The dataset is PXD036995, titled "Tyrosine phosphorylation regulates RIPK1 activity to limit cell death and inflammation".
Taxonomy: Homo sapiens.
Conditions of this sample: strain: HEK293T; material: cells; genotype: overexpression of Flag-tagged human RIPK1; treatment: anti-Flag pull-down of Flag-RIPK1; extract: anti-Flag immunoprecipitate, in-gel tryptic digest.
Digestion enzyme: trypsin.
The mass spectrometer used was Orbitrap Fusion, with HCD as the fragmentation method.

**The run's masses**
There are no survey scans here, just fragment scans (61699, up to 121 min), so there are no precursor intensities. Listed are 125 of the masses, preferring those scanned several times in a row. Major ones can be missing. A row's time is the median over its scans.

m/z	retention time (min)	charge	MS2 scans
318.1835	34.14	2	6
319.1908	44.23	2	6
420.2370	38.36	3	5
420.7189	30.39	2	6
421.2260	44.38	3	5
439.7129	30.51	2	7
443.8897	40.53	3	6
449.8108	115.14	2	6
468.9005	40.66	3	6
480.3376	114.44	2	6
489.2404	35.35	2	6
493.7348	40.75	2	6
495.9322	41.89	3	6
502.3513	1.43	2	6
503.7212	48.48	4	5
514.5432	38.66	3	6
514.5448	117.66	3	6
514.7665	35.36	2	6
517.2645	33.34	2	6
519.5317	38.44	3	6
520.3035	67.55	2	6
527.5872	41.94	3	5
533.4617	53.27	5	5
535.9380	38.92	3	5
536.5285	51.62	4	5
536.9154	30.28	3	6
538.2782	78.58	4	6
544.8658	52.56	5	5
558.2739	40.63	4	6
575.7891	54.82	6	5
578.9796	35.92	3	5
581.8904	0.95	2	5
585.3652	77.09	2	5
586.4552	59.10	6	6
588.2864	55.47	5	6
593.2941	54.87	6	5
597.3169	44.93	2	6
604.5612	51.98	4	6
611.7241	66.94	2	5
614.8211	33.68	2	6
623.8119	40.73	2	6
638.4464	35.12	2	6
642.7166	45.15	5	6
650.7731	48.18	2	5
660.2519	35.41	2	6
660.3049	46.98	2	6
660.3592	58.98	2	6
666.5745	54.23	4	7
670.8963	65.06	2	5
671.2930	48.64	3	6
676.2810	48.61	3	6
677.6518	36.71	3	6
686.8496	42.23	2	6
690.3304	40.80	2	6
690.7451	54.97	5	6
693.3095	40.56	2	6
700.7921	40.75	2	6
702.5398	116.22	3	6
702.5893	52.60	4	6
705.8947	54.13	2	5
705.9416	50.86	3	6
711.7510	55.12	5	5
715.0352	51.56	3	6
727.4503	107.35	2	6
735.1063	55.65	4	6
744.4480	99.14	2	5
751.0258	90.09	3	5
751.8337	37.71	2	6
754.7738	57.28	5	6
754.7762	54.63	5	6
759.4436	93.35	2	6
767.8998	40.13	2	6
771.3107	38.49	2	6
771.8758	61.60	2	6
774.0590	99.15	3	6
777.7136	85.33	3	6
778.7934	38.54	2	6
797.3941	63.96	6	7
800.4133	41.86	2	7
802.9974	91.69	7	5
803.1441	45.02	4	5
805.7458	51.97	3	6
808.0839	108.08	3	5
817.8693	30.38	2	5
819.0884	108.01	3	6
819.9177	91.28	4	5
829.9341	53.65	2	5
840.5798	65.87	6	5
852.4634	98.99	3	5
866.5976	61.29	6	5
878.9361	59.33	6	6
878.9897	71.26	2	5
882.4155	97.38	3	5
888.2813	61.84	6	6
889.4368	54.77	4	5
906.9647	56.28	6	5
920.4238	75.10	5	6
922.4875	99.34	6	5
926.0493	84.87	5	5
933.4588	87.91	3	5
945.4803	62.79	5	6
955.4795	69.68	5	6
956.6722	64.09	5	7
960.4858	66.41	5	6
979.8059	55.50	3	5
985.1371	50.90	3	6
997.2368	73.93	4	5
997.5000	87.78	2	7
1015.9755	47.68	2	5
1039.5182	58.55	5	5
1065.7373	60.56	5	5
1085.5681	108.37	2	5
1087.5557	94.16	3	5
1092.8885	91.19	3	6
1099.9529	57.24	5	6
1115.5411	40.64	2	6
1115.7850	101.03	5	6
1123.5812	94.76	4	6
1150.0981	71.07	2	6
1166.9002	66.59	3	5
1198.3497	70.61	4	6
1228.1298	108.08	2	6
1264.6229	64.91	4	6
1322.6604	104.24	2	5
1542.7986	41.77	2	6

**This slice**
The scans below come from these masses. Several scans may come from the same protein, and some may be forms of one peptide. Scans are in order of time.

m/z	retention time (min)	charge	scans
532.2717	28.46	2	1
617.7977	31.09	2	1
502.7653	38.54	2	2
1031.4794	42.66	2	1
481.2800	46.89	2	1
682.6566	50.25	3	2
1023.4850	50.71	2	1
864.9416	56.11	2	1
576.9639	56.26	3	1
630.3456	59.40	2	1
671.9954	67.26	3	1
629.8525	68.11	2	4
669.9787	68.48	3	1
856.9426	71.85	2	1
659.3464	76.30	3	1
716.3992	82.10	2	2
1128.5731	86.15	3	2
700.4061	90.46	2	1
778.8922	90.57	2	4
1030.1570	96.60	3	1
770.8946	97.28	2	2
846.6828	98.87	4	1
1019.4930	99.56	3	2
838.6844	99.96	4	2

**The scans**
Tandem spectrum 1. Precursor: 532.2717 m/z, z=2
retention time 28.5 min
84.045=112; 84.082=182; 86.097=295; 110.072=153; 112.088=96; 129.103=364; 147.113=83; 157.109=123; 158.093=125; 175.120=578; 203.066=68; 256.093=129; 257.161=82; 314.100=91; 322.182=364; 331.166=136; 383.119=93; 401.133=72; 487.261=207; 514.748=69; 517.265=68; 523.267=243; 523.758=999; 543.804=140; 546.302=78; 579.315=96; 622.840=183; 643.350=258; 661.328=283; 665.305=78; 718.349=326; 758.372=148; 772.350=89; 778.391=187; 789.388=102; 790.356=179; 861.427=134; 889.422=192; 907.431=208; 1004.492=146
Peaks accounted for: y1 +R 175.120 | y6 665.305 | y7 +L 778.391 | y8 +E 907.431 | b7 790.356 | b8 +V 889.422 | y1-H2O 157.109 | y1-NH3 158.093 | y2-NH3 257.161 | b7-H2O 772.350 | a8 861.427 | prec-H2O(2+) 523.267 | prec-NH3(2+) 523.758 | Imm-E-H2O 84.045 | Imm-L/I 86.097 | Imm-R-NH3 112.088
First choice: RELGC(+57.02)SSVR (prob. 99%)
From: Ketosamine-3-kinase (FN3KRP, Q9HA64)

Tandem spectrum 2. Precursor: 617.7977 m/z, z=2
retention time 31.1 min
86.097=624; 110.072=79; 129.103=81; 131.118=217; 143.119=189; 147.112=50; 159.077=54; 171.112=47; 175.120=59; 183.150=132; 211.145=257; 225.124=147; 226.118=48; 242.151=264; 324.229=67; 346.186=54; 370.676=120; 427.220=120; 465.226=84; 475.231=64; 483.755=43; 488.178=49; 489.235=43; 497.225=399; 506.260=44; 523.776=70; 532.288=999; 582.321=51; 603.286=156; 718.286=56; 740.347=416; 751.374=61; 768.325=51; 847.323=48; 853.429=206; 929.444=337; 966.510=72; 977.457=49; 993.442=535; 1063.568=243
Peaks accounted for: y1 +K 147.112 | y4 +MVE 506.260 | y6 +M(+15.99)D 768.325 | y8 +PQ 993.442 | y8(2+) 497.225 | b2 +IQ 242.151 | y1-H2O 129.103 | y4-NH3 489.235 | y5-H2O 603.286 | y8-CH4SO 929.444 | y8-CH4SO(2+) 465.226 | b2-NH3 225.124 | internal-PQM(+15.99)D 488.178 | internal-PQM(+15.99)DMV 718.286 | Imm-L/I 86.097
First choice: IQPQM(+15.99)DMVEK (prob. 75%); or IQPQMDM(+15.99)VEK (prob. 10%)
The fragments leave the site open.
From: Ketosamine-3-kinase (FN3KRP, Q9HA64)
Likely interfering peptide: AVPLIHQEGNR, charge 2, m/z 617.34; its peaks: b2 171.112 | y1 175.120 | y3 346.186 | y6 740.347 | y7 853.429 | y8 966.510 | y9 1063.568

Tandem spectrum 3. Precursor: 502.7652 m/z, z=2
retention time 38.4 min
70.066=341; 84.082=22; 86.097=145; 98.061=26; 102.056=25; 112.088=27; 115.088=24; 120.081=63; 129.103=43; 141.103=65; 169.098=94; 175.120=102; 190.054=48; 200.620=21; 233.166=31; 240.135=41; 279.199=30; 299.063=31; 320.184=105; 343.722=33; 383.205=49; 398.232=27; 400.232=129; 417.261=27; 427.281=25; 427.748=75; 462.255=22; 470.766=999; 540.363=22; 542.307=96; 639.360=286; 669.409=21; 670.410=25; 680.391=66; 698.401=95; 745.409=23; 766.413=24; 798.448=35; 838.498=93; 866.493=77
Peaks accounted for: y1 +R 175.120 | y4(2+) +LLR 279.199 | y5(2+) +E 343.722 | b1 +(+42.01)-M(+15.99) 190.054 | y3-NH3 427.281 | y4-NH3 540.363 | y5-NH3 669.409 | y6-NH3 798.448 | b6-CH4SO 766.413 | prec-CH4SO(2+) 470.766 | Imm-L/I 86.097 | Imm-E 102.056 | Imm-R-NH3 112.088
First choice: (+42.01)-M(+15.99)EELLRR (prob. 90%)
From: Ketosamine-3-kinase (FN3KRP, Q9HA64) (or a close relative)
Likely interfering peptide: LFRPPSPAPAAPGAR, charge 3, m/z 502.29; its peaks: y4 400.232 | b3 417.261 | y6 542.307 | y7 639.360 | b6 698.401 | b8 866.493

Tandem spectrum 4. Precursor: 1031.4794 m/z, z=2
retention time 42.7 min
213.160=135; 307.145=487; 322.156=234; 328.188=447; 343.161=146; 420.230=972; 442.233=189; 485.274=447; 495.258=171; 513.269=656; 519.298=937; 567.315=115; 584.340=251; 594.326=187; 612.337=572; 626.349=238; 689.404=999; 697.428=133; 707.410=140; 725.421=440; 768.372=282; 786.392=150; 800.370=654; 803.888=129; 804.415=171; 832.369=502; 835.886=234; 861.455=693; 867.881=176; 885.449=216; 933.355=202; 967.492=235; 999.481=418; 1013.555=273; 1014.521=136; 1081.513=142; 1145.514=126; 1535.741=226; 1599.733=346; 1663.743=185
Peaks accounted for: y2 +M(+15.99)R 322.156 | y15 1663.743 | y15(2+) 832.369 | y16(2+) +A 867.881 | b2 +VL 213.160 | b3 +D 328.188 | y7-CH4SO 933.355 | y9-CH4SO 1145.514 | y15-CH4SO 1599.733 | y15-CH4SO(2+) 800.370 | y16-CH4SO(2+) 835.886 | prec-CH4SO(2+) 999.481
First choice: VLDAPGGGSVLVM(+31.99)EHMDM(+15.99)R (prob. 30%); or VLDAPGGGSVLVMEHM(+31.99)DM(+15.99)R (prob. 5%); or something unlisted (prob. 65%)
The fragments leave the site open.
From: Ketosamine-3-kinase (FN3KRP, Q9HA64), if the peptide is right

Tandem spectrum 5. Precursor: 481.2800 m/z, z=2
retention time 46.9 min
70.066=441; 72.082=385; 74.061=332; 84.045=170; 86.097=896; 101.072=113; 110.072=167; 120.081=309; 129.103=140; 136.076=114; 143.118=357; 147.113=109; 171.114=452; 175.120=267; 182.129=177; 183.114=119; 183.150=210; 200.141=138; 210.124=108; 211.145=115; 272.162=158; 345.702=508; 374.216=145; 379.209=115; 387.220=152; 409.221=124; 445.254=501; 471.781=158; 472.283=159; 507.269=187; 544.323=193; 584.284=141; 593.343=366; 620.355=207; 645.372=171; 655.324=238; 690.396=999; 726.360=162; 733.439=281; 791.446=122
Peaks accounted for: y1 +R 175.120 | y3 +YA 409.221 | y5 +LA 593.343 | y6 +P 690.396 | y6(2+) 345.702 | y7 +T 791.446 | b2 +GL 171.114 | b3 +T 272.162 | y7-H2O(2+) 387.220 | a2 143.118 | internal-PL-CO 183.150 | internal-PL 211.145 | Imm-P 70.066 | Imm-T 74.061 | Imm-L/I 86.097 | Imm-Y 136.076
First choice: GLTPLAYAR (prob. 98%)
From: Arf-GAP with GTPase, ANK repeat and PH domain-containing protein 3 (AGAP3, Q96P47)
Likely interfering peptide: HFALDAAATVAAQR, charge 3, m/z 481.26; its peaks: y3 374.216 | y4 445.254 | y5 544.323 | b5 584.284 | y6 645.372 | b6 655.324 | b7 726.360

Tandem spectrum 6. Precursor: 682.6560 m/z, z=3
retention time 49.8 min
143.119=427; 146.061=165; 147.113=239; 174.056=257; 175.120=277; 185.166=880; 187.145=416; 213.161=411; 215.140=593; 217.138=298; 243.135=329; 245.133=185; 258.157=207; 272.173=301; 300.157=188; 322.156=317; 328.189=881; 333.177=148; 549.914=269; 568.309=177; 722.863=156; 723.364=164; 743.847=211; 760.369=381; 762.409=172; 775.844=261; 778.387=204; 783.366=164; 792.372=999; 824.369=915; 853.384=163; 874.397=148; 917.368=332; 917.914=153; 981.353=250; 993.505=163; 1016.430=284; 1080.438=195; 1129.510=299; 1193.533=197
Peaks accounted for: y1 +R 175.120 | y2 +M(+15.99) 322.156 | y7 981.353 | y8 +V 1080.438 | y9 +L 1193.533 | y14(2+) 775.844 | y15(2+) +P 824.369 | b2 +VL 213.161 | b3 +D 328.189 | y2-CH4SO 258.157 | y7-CH4SO 917.368 | y8-CH4SO 1016.430 | y14-CH4SO(2+) 743.847 | y15-CH4SO(2+) 792.372 | a2 185.166 | internal-LDA 300.157
First choice: VLDAPGGGSVLVM(+15.99)EHMDM(+15.99)R (prob. 60%); or VLDAPGGGSVLVMEHM(+15.99)DM(+15.99)R (prob. 35%); or VLDAPGGGSVLVM(+15.99)EHM(+15.99)DMR (prob. 5%)
The fragments leave the site open.
From: Ketosamine-3-kinase (FN3KRP, Q9HA64)

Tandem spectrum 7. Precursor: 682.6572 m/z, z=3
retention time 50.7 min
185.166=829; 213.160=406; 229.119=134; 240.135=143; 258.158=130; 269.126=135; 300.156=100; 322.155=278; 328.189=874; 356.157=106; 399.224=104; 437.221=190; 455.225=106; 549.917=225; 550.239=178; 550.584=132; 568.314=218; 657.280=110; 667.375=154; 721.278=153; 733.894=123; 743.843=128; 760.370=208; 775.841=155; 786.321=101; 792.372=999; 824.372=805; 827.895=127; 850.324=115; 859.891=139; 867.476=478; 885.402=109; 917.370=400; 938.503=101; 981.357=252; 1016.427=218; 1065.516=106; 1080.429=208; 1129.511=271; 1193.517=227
Peaks accounted for: y2 +M(+15.99)R 322.155 | y5 +HM(+15.99)D 721.278 | y6 +E 850.324 | y7 +M 981.357 | y8 +V 1080.429 | y9 +L 1193.517 | y14(2+) 775.841 | y15(2+) +P 824.372 | y16(2+) +A 859.891 | b2 +VL 213.160 | b3 +D 328.189 | b4 +A 399.224 | y2-CH4SO 258.158 | y5-CH4SO 657.280 | y6-CH4SO 786.321 | y8-CH4SO 1016.427 | y9-CH4SO 1129.511 | y14-CH4SO(2+) 743.843 | y15-CH4SO(2+) 792.372 | y16-CH4SO(2+) 827.895 | a2 185.166 | internal-LD 229.119 | internal-PGGG 269.126 | internal-LDA 300.156 | internal-PGGGS 356.157 | internal-PGGGSV 455.225
First choice: VLDAPGGGSVLVMEHM(+15.99)DM(+15.99)R (prob. 99%)
From: Ketosamine-3-kinase (FN3KRP, Q9HA64)

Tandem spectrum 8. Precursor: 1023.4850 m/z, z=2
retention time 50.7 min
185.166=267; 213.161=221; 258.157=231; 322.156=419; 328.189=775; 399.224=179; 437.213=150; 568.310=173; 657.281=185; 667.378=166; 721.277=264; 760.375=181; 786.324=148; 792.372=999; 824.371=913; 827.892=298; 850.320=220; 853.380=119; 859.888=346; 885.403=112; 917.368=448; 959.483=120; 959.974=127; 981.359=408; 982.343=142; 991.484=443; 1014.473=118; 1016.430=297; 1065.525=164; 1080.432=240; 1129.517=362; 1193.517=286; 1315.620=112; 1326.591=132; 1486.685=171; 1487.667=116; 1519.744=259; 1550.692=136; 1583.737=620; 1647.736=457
The same neutral mass as scan 7, at another charge and at about the same time. Shared peaks include scan 7's y2, y5, y6, y7, y8, y9, y15(2+) and y16(2+).
Peaks accounted for: y2 +M(+15.99)R 322.156 | y5 +HM(+15.99)D 721.277 | y6 +E 850.320 | y7 +M 981.359 | y8 +V 1080.432 | y9 +L 1193.517 | y14 1550.692 | y15 +P 1647.736 | y15(2+) 824.371 | y16(2+) +A 859.888 | b2 +VL 213.161 | b3 +D 328.189 | b4 +A 399.224 | y2-CH4SO 258.157 | y5-CH4SO 657.281 | y6-CH4SO 786.324 | y7-CH4SO 917.368 | y8-CH4SO 1016.430 | y9-CH4SO 1129.517 | y11-CH4SO 1315.620 | y14-CH4SO 1486.685 | y15-CH4SO 1583.737 | y15-CH4SO(2+) 792.372 | y16-CH4SO(2+) 827.892 | a2 185.166 | prec-CH4SO(2+) 991.484 | prec-H2O(2+) 1014.473
First choice: VLDAPGGGSVLVMEHM(+15.99)DM(+15.99)R (prob. 99%)
From: Ketosamine-3-kinase (FN3KRP, Q9HA64)

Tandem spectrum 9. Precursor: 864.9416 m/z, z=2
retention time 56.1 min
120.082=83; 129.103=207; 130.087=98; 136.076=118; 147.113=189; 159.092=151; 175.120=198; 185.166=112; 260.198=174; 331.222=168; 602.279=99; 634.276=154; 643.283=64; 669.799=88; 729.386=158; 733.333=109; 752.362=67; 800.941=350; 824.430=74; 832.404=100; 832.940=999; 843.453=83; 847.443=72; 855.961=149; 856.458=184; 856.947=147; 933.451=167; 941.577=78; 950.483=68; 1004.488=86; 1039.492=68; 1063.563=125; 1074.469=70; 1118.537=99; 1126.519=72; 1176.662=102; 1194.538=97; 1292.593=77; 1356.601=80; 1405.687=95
Peaks accounted for: y1 +K 147.113 | y2 +L 260.198 | b11(2+) 643.283 | b12 +A 1356.601 | y1-H2O 129.103 | y1-NH3 130.087 | b11-H2O(2+) 634.276 | b12-CH4SO 1292.593 | b12-H2O(2+) 669.799 | b13-CH4SO 1405.687 | prec-CH4SO(2+) 832.940 | Imm-F 120.082
First choice: RM(+15.99)FEGEM(+15.99)ASLTAILK (prob. 90%)
From: Ketosamine-3-kinase (FN3KRP, Q9HA64)

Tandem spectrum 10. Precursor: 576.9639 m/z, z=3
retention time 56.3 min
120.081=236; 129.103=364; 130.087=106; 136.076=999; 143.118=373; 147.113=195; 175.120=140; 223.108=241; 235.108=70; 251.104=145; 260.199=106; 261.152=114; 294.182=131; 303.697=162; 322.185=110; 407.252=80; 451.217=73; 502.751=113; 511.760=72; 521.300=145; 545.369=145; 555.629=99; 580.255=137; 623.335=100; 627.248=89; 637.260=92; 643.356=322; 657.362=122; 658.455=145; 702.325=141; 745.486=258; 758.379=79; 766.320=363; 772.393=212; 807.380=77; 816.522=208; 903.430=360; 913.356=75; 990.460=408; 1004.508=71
Peaks accounted for: y1 +K 147.113 | y2 +L 260.199 | y5 +TAI 545.369 | y6 +L 658.455 | y7 +S 745.486 | y8 +A 816.522 | b3 +RM(+15.99)F 451.217 | b4 +E 580.255 | b6 +GE 766.320 | b7 +M(+15.99) 913.356 | y1-H2O 129.103 | y1-NH3 130.087 | b6-CH4SO 702.325 | prec-CH4SO(3+) 555.629 | Imm-F 120.081
First choice: RM(+15.99)FEGEM(+15.99)ASLTAILK (prob. 99%)
From: Ketosamine-3-kinase (FN3KRP, Q9HA64)

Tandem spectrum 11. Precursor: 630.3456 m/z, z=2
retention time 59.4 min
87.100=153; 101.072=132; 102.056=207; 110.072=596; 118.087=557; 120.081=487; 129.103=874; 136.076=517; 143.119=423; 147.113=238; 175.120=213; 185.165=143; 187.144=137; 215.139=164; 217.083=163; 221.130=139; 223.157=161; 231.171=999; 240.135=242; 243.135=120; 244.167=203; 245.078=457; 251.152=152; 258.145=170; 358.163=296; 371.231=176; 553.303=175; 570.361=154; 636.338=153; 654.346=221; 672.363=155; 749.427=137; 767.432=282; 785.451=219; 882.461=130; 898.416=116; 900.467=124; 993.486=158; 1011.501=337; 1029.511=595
Peaks accounted for: y1 +V 118.087 | y2 +L 231.171 | b2 +EK 258.145 | b3 +L 371.231 | b6 +EAT 672.363 | b7 +I 785.451 | b8 +N(+0.98) 900.467 | b9 +E 1029.511 | b2-H2O 240.135 | b5-H2O 553.303 | b6-H2O 654.346 | b7-H2O 767.432 | b8-H2O 882.461 | b9-H2O 1011.501 | a1 102.056 | internal-TI-CO 187.144 | internal-TI 215.139 | internal-N(+0.98)E-CO 217.083 | internal-LE 243.135 | internal-N(+0.98)E 245.078 | internal-IN(+0.98)E 358.163
First choice: EKLEATIN(+0.98)ELV (prob. 99%)
From: Thioredoxin (TXN, P10599)

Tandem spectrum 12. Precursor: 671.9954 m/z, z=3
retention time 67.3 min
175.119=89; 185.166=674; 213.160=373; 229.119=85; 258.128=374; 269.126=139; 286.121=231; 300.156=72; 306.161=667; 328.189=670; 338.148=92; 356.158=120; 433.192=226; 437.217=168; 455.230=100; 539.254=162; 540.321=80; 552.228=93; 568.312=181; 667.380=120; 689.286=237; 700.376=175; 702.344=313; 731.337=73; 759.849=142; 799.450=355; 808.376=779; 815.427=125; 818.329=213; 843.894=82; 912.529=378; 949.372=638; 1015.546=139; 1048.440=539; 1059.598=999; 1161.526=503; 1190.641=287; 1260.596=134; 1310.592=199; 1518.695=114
Compared with scan 7, the neutral mass is about 31.99 Da lighter. Shared peaks include scan 7's b2 and b3. Shifted by that mass: scan 7's y5 to 689.286, y6 to 818.329, y7 to 949.372, y8 to 1048.440, y9 to 1161.526.
Peaks accounted for: y1 +R 175.119 | y2 +M 306.161 | y4 +MD 552.228 | y5 +H 689.286 | y6 +E 818.329 | y7 +M 949.372 | y8 +V 1048.440 | y9 +L 1161.526 | y10 +V 1260.596 | y13(2+) +GGS 731.337 | y14 +G 1518.695 | y14(2+) 759.849 | y15(2+) +P 808.376 | y16(2+) +A 843.894 | b2 +VL 213.160 | b3 +D 328.189 | a2 185.166 | internal-LD 229.119 | internal-PGGG 269.126 | internal-LDA 300.156 | internal-PGGGS 356.158
First choice: VLDAPGGGSVLVMEHMDMR (prob. 99%)
From: Ketosamine-3-kinase (FN3KRP, Q9HA64)

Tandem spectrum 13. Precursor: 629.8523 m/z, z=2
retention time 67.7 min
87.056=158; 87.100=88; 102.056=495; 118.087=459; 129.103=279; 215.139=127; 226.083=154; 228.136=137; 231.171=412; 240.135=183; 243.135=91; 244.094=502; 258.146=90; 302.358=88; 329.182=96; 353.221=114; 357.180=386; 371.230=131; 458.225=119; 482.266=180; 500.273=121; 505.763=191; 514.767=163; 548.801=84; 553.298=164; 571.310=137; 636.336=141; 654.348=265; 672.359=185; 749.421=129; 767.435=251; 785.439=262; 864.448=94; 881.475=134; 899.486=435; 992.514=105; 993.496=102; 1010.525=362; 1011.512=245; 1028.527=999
Compared with scan 11, this peptide measures about 0.99 Da lighter. The peaks in common include scan 11's b2, b3, b6, b7, y1 and y2. Moved by the same mass: that scan's b8 to 899.486, b9 to 1028.527.
Peaks accounted for: y1 +V 118.087 | y2 +L 231.171 | b2 +EK 258.146 | b3 +L 371.230 | b4 +E 500.273 | b5 +A 571.310 | b6 +T 672.359 | b7 +I 785.439 | b8 +N 899.486 | b9 +E 1028.527 | b9(2+) 514.767 | b2-H2O 240.135 | b3-H2O 353.221 | b4-H2O 482.266 | b5-H2O 553.298 | b6-H2O 654.348 | b7-H2O 767.435 | b8-H2O 881.475 | b9-H2O 1010.525 | b9-NH3 1011.512 | b9-H2O(2+) 505.763 | a1 102.056 | internal-TI 215.139 | internal-NE-H2O 226.083 | internal-IN 228.136 | internal-LE 243.135 | internal-NE 244.094 | internal-TIN 329.182 | internal-INE 357.180 | internal-TINE 458.225 | Imm-N 87.056
First choice: EKLEATINELV (prob. 99%)
From: Thioredoxin (TXN, P10599)

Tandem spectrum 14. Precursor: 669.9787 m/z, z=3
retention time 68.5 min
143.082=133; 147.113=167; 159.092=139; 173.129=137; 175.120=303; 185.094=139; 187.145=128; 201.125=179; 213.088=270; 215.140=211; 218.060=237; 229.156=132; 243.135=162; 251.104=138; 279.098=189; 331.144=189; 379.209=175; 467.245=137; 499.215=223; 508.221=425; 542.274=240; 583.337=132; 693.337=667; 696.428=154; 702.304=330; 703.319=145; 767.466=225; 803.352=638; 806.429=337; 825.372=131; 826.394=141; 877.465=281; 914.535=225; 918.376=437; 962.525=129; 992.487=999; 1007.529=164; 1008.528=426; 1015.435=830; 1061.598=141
Peaks accounted for: y1 +R 175.120 | y3 +GF 379.209 | y4 +Y 542.274 | y5 +C(+57.02) 702.304 | y6 +T 803.352 | y7 +D 918.376 | y8 +P 1015.435 | y8(2+) 508.221 | b3 +YRF 467.245 | b5 +PE 693.337 | b6 +L 806.429 | b7 +A 877.465 | b8 +D 992.487 | y8-H2O(2+) 499.215 | internal-DP-CO 185.094 | internal-DP 213.088 | internal-EL-CO 215.140 | internal-EL 243.135
First choice: YRFPELADPDTC(+57.02)YGFR via the M+1 peak (prob. 99%)
From: RNA pseudouridylate synthase domain-containing protein 1 (RPUSD1, Q9UJJ7)

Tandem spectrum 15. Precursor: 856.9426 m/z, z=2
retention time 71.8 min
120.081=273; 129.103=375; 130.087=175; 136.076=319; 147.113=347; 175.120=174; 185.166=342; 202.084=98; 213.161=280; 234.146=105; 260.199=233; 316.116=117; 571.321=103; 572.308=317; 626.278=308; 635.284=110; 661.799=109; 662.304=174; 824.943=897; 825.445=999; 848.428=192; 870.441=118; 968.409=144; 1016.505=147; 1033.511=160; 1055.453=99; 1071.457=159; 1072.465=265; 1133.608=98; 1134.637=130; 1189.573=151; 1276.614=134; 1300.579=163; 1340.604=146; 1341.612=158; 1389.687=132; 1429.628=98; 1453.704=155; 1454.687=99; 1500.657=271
Relative to scan 9, this peptide measures about 16.00 Da lighter. Recurring here: that scan's y1 and y2. Shifted by that mass, divided by the ion's charge: that scan's b11(2+) to 635.284, b12 to 1340.604.
Peaks accounted for: y1 +K 147.113 | y2 +L 260.199 | b8 968.409 | b9 +S 1055.453 | b11(2+) +LT 635.284 | b12 +A 1340.604 | b13 +I 1453.704 | y1-H2O 129.103 | y1-NH3 130.087 | b11-H2O(2+) 626.278 | b12-CH4SO 1276.614 | b12-H2O(2+) 661.799 | b12-NH3(2+) 662.304 | b13-CH4SO 1389.687 | prec-CH4SO(2+) 824.943 | prec-NH3(2+) 848.428 | internal-EGE 316.116 | Imm-F 120.081 | prec-CH4SO(2+) 13C 825.445 | b12 13C 1341.612
First choice: RMFEGEM(+15.99)ASLTAILK (prob. 55%); or RM(+15.99)FEGEMASLTAILK (prob. 35%)
The fragments leave the site open.
From: Ketosamine-3-kinase (FN3KRP, Q9HA64)

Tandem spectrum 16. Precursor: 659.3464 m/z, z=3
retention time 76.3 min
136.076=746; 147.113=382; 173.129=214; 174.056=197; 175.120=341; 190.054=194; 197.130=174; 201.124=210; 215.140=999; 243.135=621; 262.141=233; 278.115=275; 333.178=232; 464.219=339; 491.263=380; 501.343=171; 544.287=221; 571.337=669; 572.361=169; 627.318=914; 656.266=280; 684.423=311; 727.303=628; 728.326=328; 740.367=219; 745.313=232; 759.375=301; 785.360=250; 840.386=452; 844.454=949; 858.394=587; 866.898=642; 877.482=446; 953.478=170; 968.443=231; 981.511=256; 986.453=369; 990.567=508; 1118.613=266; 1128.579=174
Peaks accounted for: y1 +K 147.113 | y4 +LQL 501.343 | y7 +W(+31.99)SA 877.482 | y8 +L 990.567 | y9 +Q 1118.613 | b7 745.313 | b8 +L 858.394 | b9 +Q 986.453 | b6-H2O 656.266 | b7-H2O 727.303 | b8-H2O 840.386 | b9-H2O 968.443
First choice: ESGDREALQLW(+31.99)SALQLK (prob. 40%); or something unlisted (prob. 60%)
From: Ketosamine-3-kinase (FN3KRP, Q9HA64), if the peptide is right

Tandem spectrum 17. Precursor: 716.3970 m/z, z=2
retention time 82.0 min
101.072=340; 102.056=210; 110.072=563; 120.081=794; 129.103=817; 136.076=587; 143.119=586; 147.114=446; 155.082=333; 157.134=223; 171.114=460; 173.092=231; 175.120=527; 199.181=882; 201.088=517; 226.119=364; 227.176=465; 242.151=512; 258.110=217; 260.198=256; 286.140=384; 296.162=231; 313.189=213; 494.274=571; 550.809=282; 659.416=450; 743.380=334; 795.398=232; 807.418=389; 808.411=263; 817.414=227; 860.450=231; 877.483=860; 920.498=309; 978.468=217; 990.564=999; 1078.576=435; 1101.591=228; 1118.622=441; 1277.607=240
Peaks accounted for: y1 +K 147.114 | y2 +L 260.198 | y6 659.416 | y7 +W(+31.99) 877.483 | y8 +L 990.564 | y9 +Q 1118.622 | b2 +EA 201.088 | y1-H2O 129.103 | y7-NH3 860.450 | y9-NH3 1101.591 | y9-H2O(2+) 550.809 | b3-H2O 296.162 | a1 102.056 | a2 173.092 | internal-ALQ 313.189 | Imm-Q 101.072
First choice: EALQLW(+31.99)SALQLK (prob. 90%)
From: Ketosamine-3-kinase (FN3KRP, Q9HA64)

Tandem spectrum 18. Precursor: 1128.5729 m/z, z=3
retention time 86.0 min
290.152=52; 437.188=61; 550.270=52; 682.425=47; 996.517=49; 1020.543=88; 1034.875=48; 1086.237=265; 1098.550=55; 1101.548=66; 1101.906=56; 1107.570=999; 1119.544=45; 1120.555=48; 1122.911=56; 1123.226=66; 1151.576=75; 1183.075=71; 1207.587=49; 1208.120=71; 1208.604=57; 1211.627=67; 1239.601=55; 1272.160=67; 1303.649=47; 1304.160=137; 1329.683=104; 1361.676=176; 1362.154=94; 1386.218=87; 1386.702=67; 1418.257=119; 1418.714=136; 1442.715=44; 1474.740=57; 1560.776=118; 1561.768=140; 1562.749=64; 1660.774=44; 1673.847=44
Peaks accounted for: y6 682.425 | y19(2+) 996.517 | y22(2+) +EED 1183.075 | y23(2+) +L 1239.601 | y24(2+) +K 1303.649 | b3 +AFA 290.152 | b4 +M(+15.99) 437.188 | b5 +I 550.270 | prec-NH3(3+) 1122.911 | y24(2+) 13C 1304.160
First choice: AFAM(+15.99)IIDKLEEDISSSM(+15.99)TNSTAASRPPVTLR (prob. 40%); or something unlisted (prob. 60%)
From: Poly(rC)-binding protein 2 (PCBP2, Q15366), if the peptide is right

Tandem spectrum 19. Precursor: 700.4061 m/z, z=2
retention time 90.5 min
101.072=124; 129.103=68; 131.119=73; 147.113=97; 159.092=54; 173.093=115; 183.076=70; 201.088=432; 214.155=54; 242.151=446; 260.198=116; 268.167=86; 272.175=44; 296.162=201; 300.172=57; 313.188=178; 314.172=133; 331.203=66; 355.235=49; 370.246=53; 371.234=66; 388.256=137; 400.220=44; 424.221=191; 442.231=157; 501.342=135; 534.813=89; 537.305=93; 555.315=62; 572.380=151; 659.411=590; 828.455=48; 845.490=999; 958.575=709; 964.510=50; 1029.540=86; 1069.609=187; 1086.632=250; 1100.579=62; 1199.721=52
Against scan 17, this peptide measures about 31.98 Da lighter. The peaks in common include that scan's b2, y1, y2 and y6. Shifted by that mass: that scan's y7 to 845.490, y8 to 958.575, y9 to 1086.632.
Peaks accounted for: y1 +K 147.113 | y2 +L 260.198 | y3 +Q 388.256 | y4 +L 501.342 | y5 +A 572.380 | y6 +S 659.411 | y7 +W 845.490 | y8 +L 958.575 | y9 +Q 1086.632 | y10 +L 1199.721 | b2 +EA 201.088 | b3 +L 314.172 | b4 +Q 442.231 | b5 +L 555.315 | y1-H2O 129.103 | y3-H2O 370.246 | y3-NH3 371.234 | y9-NH3 1069.609 | y9-H2O(2+) 534.813 | b2-H2O 183.076 | b3-H2O 296.162 | b4-H2O 424.221 | b5-H2O 537.305 | a2 173.093 | internal-LQ-CO 214.155 | internal-LQ 242.151 | internal-LW-CO 272.175 | internal-LW 300.172 | internal-ALQ 313.188 | internal-LQL 355.235 | internal-SALQ 400.220 | Imm-Q 101.072 | Imm-W 159.092
First choice: EALQLWSALQLK (prob. 99%)
From: Ketosamine-3-kinase (FN3KRP, Q9HA64)

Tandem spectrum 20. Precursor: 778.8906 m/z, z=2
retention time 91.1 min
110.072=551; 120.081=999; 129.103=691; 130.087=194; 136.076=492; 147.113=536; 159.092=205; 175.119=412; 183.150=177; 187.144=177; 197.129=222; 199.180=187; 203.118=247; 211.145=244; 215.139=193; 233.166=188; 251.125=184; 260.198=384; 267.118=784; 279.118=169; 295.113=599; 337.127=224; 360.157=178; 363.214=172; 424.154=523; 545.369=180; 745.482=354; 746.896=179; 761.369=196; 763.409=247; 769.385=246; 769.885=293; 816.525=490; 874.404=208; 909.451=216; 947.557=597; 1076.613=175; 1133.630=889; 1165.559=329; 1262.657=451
Compared with scan 10, this peptide measures about 172.10 Da lighter. Shared peaks include that scan's y1, y2, y5, y7 and y8.
Peaks accounted for: y1 +K 147.113 | y2 +L 260.198 | y5 +TAI 545.369 | y7 +SL 745.482 | y8 +A 816.525 | y9 +M 947.557 | y10 +E 1076.613 | y11 +G 1133.630 | y12 +E 1262.657 | b2 +M(+15.99)F 295.113 | b3 +E 424.154 | y1-H2O 129.103 | y1-NH3 130.087 | b3-CH4SO 360.157 | a2 267.118 | prec-CH4SO(2+) 746.896 | prec-H2O(2+) 769.885 | internal-LT-CO 187.144 | internal-LT-H2O 197.129 | internal-LT 215.139 | Imm-F 120.081
First choice: M(+15.99)FEGEMASLTAILK (prob. 99%)
From: Ketosamine-3-kinase (FN3KRP, Q9HA64)

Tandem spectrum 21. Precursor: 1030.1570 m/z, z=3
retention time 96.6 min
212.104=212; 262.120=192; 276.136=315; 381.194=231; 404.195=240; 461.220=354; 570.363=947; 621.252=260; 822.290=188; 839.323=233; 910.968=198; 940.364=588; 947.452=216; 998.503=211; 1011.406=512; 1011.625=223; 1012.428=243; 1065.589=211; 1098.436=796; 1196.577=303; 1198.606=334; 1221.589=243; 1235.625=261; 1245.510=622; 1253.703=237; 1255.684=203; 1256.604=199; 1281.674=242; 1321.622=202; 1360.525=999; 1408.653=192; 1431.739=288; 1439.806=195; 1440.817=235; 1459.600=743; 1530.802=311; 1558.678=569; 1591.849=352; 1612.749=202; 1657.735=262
Peaks accounted for: y3 +PC(+57.02)K 404.195 | y4 +G 461.220 | y5 +C(+57.02) 621.252 | y6 +W(+31.99) 839.323 | y7 +T 940.364 | y8 +A 1011.406 | y9 +S 1098.436 | y10 +F 1245.510 | y11 +D 1360.525 | y12 +V 1459.600 | y13 +V 1558.678 | y14 +V 1657.735 | y23(2+) 1256.604 | b9 947.452 | b14 1431.739 | b15 +V 1530.802 | y6-NH3 822.290 | internal-FQ 276.136
First choice: TAFQEALDAAGDKLVVVDFSATW(+31.99)C(+57.02)GPC(+57.02)K (prob. 90%)
From: Thioredoxin (TXN, P10599)

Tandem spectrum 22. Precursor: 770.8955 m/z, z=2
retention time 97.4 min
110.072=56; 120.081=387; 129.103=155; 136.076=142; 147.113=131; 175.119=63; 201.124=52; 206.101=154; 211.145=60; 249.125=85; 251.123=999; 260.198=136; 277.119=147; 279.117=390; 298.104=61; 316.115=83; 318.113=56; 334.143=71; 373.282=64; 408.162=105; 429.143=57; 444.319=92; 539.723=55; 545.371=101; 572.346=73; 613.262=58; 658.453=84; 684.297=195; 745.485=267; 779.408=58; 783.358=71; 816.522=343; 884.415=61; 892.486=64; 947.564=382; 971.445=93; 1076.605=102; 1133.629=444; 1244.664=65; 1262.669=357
Against scan 20, this peptide measures about 15.99 Da lighter. Shared peaks include that scan's y2, y5, y7, y8, y9, y10, y11 and y12. Moved by the same mass: scan 20's b2 to 279.117, b3 to 408.162.
Peaks accounted for: y1 +K 147.113 | y2 +L 260.198 | y3 +I 373.282 | y4 +A 444.319 | y5 +T 545.371 | y6 +L 658.453 | y7 +S 745.485 | y8 +A 816.522 | y9 +M 947.564 | y10 +E 1076.605 | y11 +G 1133.629 | y12 +E 1262.669 | b2 +MF 279.117 | b3 +E 408.162 | y1-H2O 129.103 | y12-H2O 1244.664 | a2 251.123 | internal-SL 201.124 | internal-FE-CO 249.125 | internal-FE 277.119 | internal-EGE-H2O 298.104 | internal-EGE 316.115 | internal-GEM 318.113 | internal-FEG 334.143 | Imm-F 120.081
First choice: MFEGEMASLTAILK (prob. 99%)
From: Ketosamine-3-kinase (FN3KRP, Q9HA64)
Likely interfering peptide: VAIQTM(+15.99)EVSDFTSTVAC(+57.02)FMR, charge 3, m/z 770.36; its peaks: y1 175.119 | y4 613.262 | y5 684.297 | y7 884.415 | y8 971.445

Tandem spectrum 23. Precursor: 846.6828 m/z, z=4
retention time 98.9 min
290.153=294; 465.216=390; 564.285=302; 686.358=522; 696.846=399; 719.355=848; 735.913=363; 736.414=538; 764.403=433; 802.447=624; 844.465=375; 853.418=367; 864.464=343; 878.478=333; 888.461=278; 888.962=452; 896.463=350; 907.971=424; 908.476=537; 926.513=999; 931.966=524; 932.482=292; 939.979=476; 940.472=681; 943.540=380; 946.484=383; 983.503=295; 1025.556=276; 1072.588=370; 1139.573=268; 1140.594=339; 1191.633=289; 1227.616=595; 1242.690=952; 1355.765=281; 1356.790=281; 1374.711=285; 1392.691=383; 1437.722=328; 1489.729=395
Peaks accounted for: y14(2+) 735.913 | y17(2+) +SSM(+15.99) 896.463 | y18(2+) +S 939.979 | b3 +AFA 290.153 | b12 1392.691 | b12(2+) 696.846 | y17-CH4SO(2+) 864.464 | b28-NH3(2+) 1489.729 | y14(2+) 13C 736.414
First choice: AFAM(+15.99)IIDKLEEDISSSM(+15.99)TNSTAASRPPVTLR (prob. 40%); or something unlisted (prob. 60%)
From: Poly(rC)-binding protein 2 (PCBP2, Q15366), if the peptide is right

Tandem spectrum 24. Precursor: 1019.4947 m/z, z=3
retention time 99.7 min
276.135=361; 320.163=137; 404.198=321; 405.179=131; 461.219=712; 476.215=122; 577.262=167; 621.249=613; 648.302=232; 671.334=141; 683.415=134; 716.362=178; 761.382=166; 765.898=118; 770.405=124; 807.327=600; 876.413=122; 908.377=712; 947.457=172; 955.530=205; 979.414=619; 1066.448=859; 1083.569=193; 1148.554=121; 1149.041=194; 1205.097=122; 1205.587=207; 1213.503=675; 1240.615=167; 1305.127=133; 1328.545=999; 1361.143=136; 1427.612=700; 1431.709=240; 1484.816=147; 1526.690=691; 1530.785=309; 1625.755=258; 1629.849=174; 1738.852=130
Against scan 21, this peptide measures about 31.99 Da lighter. The peaks in common include scan 21's b9, b14, b15, y3, y4 and y5. Moved by the same mass: scan 21's y6 to 807.327, y7 to 908.377, y8 to 979.414, y9 to 1066.448, y10 to 1213.503.
Peaks accounted for: y3 +PC(+57.02)K 404.198 | y4 +G 461.219 | y5 +C(+57.02) 621.249 | y6 +W 807.327 | y7 +T 908.377 | y8 +A 979.414 | y9 +S 1066.448 | y10 +F 1213.503 | y11 +D 1328.545 | y12 +V 1427.612 | y13 +V 1526.690 | y14 +V 1625.755 | y15 +L 1738.852 | y21(2+) 1148.554 | y22(2+) +L 1205.097 | y23(2+) +A 1240.615 | y24(2+) +E 1305.127 | b3 +TAF 320.163 | b5 +QE 577.262 | b6 +A 648.302 | b7 +L 761.382 | b8 +D 876.413 | b9 +A 947.457 | b14 1431.709 | b14(2+) 716.362 | b15 +V 1530.785 | b15(2+) 765.898 | b16 +V 1629.849 | internal-FQ 276.135 | internal-FQE 405.179 | internal-AFQE 476.215
First choice: TAFQEALDAAGDKLVVVDFSATWC(+57.02)GPC(+57.02)K (prob. 99%)
From: Thioredoxin (TXN, P10599)

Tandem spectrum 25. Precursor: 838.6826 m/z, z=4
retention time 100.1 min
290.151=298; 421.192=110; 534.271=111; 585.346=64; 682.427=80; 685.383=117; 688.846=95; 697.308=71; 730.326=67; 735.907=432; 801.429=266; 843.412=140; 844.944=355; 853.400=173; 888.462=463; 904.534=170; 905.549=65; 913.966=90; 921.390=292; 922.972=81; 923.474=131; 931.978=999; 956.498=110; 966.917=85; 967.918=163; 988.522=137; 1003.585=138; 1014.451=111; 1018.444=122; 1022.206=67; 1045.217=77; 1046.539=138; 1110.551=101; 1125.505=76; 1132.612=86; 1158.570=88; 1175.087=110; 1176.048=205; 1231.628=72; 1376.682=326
Peaks accounted for: y6 682.427 | y13(2+) 685.383 | y14(2+) +T 735.907 | y15(2+) +M 801.429 | y16(2+) +S 844.944 | y17(2+) +S 888.462 | y18(2+) +S 931.978 | y19(2+) +I 988.522 | y21(2+) +ED 1110.551 | y22(2+) +E 1175.087 | y23(2+) +L 1231.628 | b3 +AFA 290.151 | b4 +M 421.192 | b5 +I 534.271 | b10 1132.612 | b12 +ED 1376.682 | b12(2+) 688.846 | y18-H2O(2+) 922.972 | y18-H2O(2+) 13C 923.474
First choice: AFAMIIDKLEEDISSSMTNSTAASRPPVTLR (prob. 99%)
From: Poly(rC)-binding protein 2 (PCBP2, Q15366)

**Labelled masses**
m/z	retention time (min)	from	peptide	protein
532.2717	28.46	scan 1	RELGC(+57.02)SSVR	FN3KRP
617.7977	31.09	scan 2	IQPQM(+15.99)DMVEK (site uncertain)	FN3KRP
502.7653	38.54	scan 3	(+42.01)-M(+15.99)EELLRR	FN3KRP (or a close relative)
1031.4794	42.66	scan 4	VLDAPGGGSVLVM(+31.99)EHMDM(+15.99)R (only a guess)	FN3KRP, if the peptide is right
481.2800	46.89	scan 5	GLTPLAYAR	AGAP3
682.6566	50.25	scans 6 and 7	VLDAPGGGSVLVMEHM(+15.99)DM(+15.99)R	FN3KRP
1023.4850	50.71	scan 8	VLDAPGGGSVLVMEHM(+15.99)DM(+15.99)R	FN3KRP
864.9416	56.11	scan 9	RM(+15.99)FEGEM(+15.99)ASLTAILK	FN3KRP
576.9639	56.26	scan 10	RM(+15.99)FEGEM(+15.99)ASLTAILK	FN3KRP
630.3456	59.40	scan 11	EKLEATIN(+0.98)ELV	TXN
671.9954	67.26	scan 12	VLDAPGGGSVLVMEHMDMR	FN3KRP
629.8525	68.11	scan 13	EKLEATINELV	TXN
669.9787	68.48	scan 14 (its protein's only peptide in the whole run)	YRFPELADPDTC(+57.02)YGFR via the M+1 peak	RPUSD1 (rests on one peptide)
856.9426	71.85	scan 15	RMFEGEM(+15.99)ASLTAILK (site uncertain)	FN3KRP
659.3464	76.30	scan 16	ESGDREALQLW(+31.99)SALQLK (only a guess)	FN3KRP, if the peptide is right
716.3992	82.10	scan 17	EALQLW(+31.99)SALQLK	FN3KRP
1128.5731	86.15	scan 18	AFAM(+15.99)IIDKLEEDISSSM(+15.99)TNSTAASRPPVTLR (only a guess)	PCBP2, if the peptide is right
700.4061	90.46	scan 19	EALQLWSALQLK	FN3KRP
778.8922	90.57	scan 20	M(+15.99)FEGEMASLTAILK	FN3KRP
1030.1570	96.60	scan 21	TAFQEALDAAGDKLVVVDFSATW(+31.99)C(+57.02)GPC(+57.02)K	TXN
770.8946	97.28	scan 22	MFEGEMASLTAILK	FN3KRP
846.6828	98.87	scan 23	AFAM(+15.99)IIDKLEEDISSSM(+15.99)TNSTAASRPPVTLR (only a guess)	PCBP2, if the peptide is right
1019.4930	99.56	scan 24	TAFQEALDAAGDKLVVVDFSATWC(+57.02)GPC(+57.02)K	TXN
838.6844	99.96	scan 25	AFAMIIDKLEEDISSSMTNSTAASRPPVTLR	PCBP2

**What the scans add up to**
- Scans 1, 2, 3, 6, 7, 8, 9, 10, 12, 15, 17, 19, 20 and 22: 7 peptides of Ketosamine-3-kinase (FN3KRP, Q9HA64). These scans cover residues 1-15, 50-64, 76-94, 173-182 and 188-199 of its 309 residues. 1 of the peptides could also come from a close relative. Scans 4 and 16 may belong here too.
- Scans 11, 13, 21 and 24: 2 peptides of Thioredoxin (TXN, P10599). These scans cover residues 9-36 and 95-105 of its 105 residues.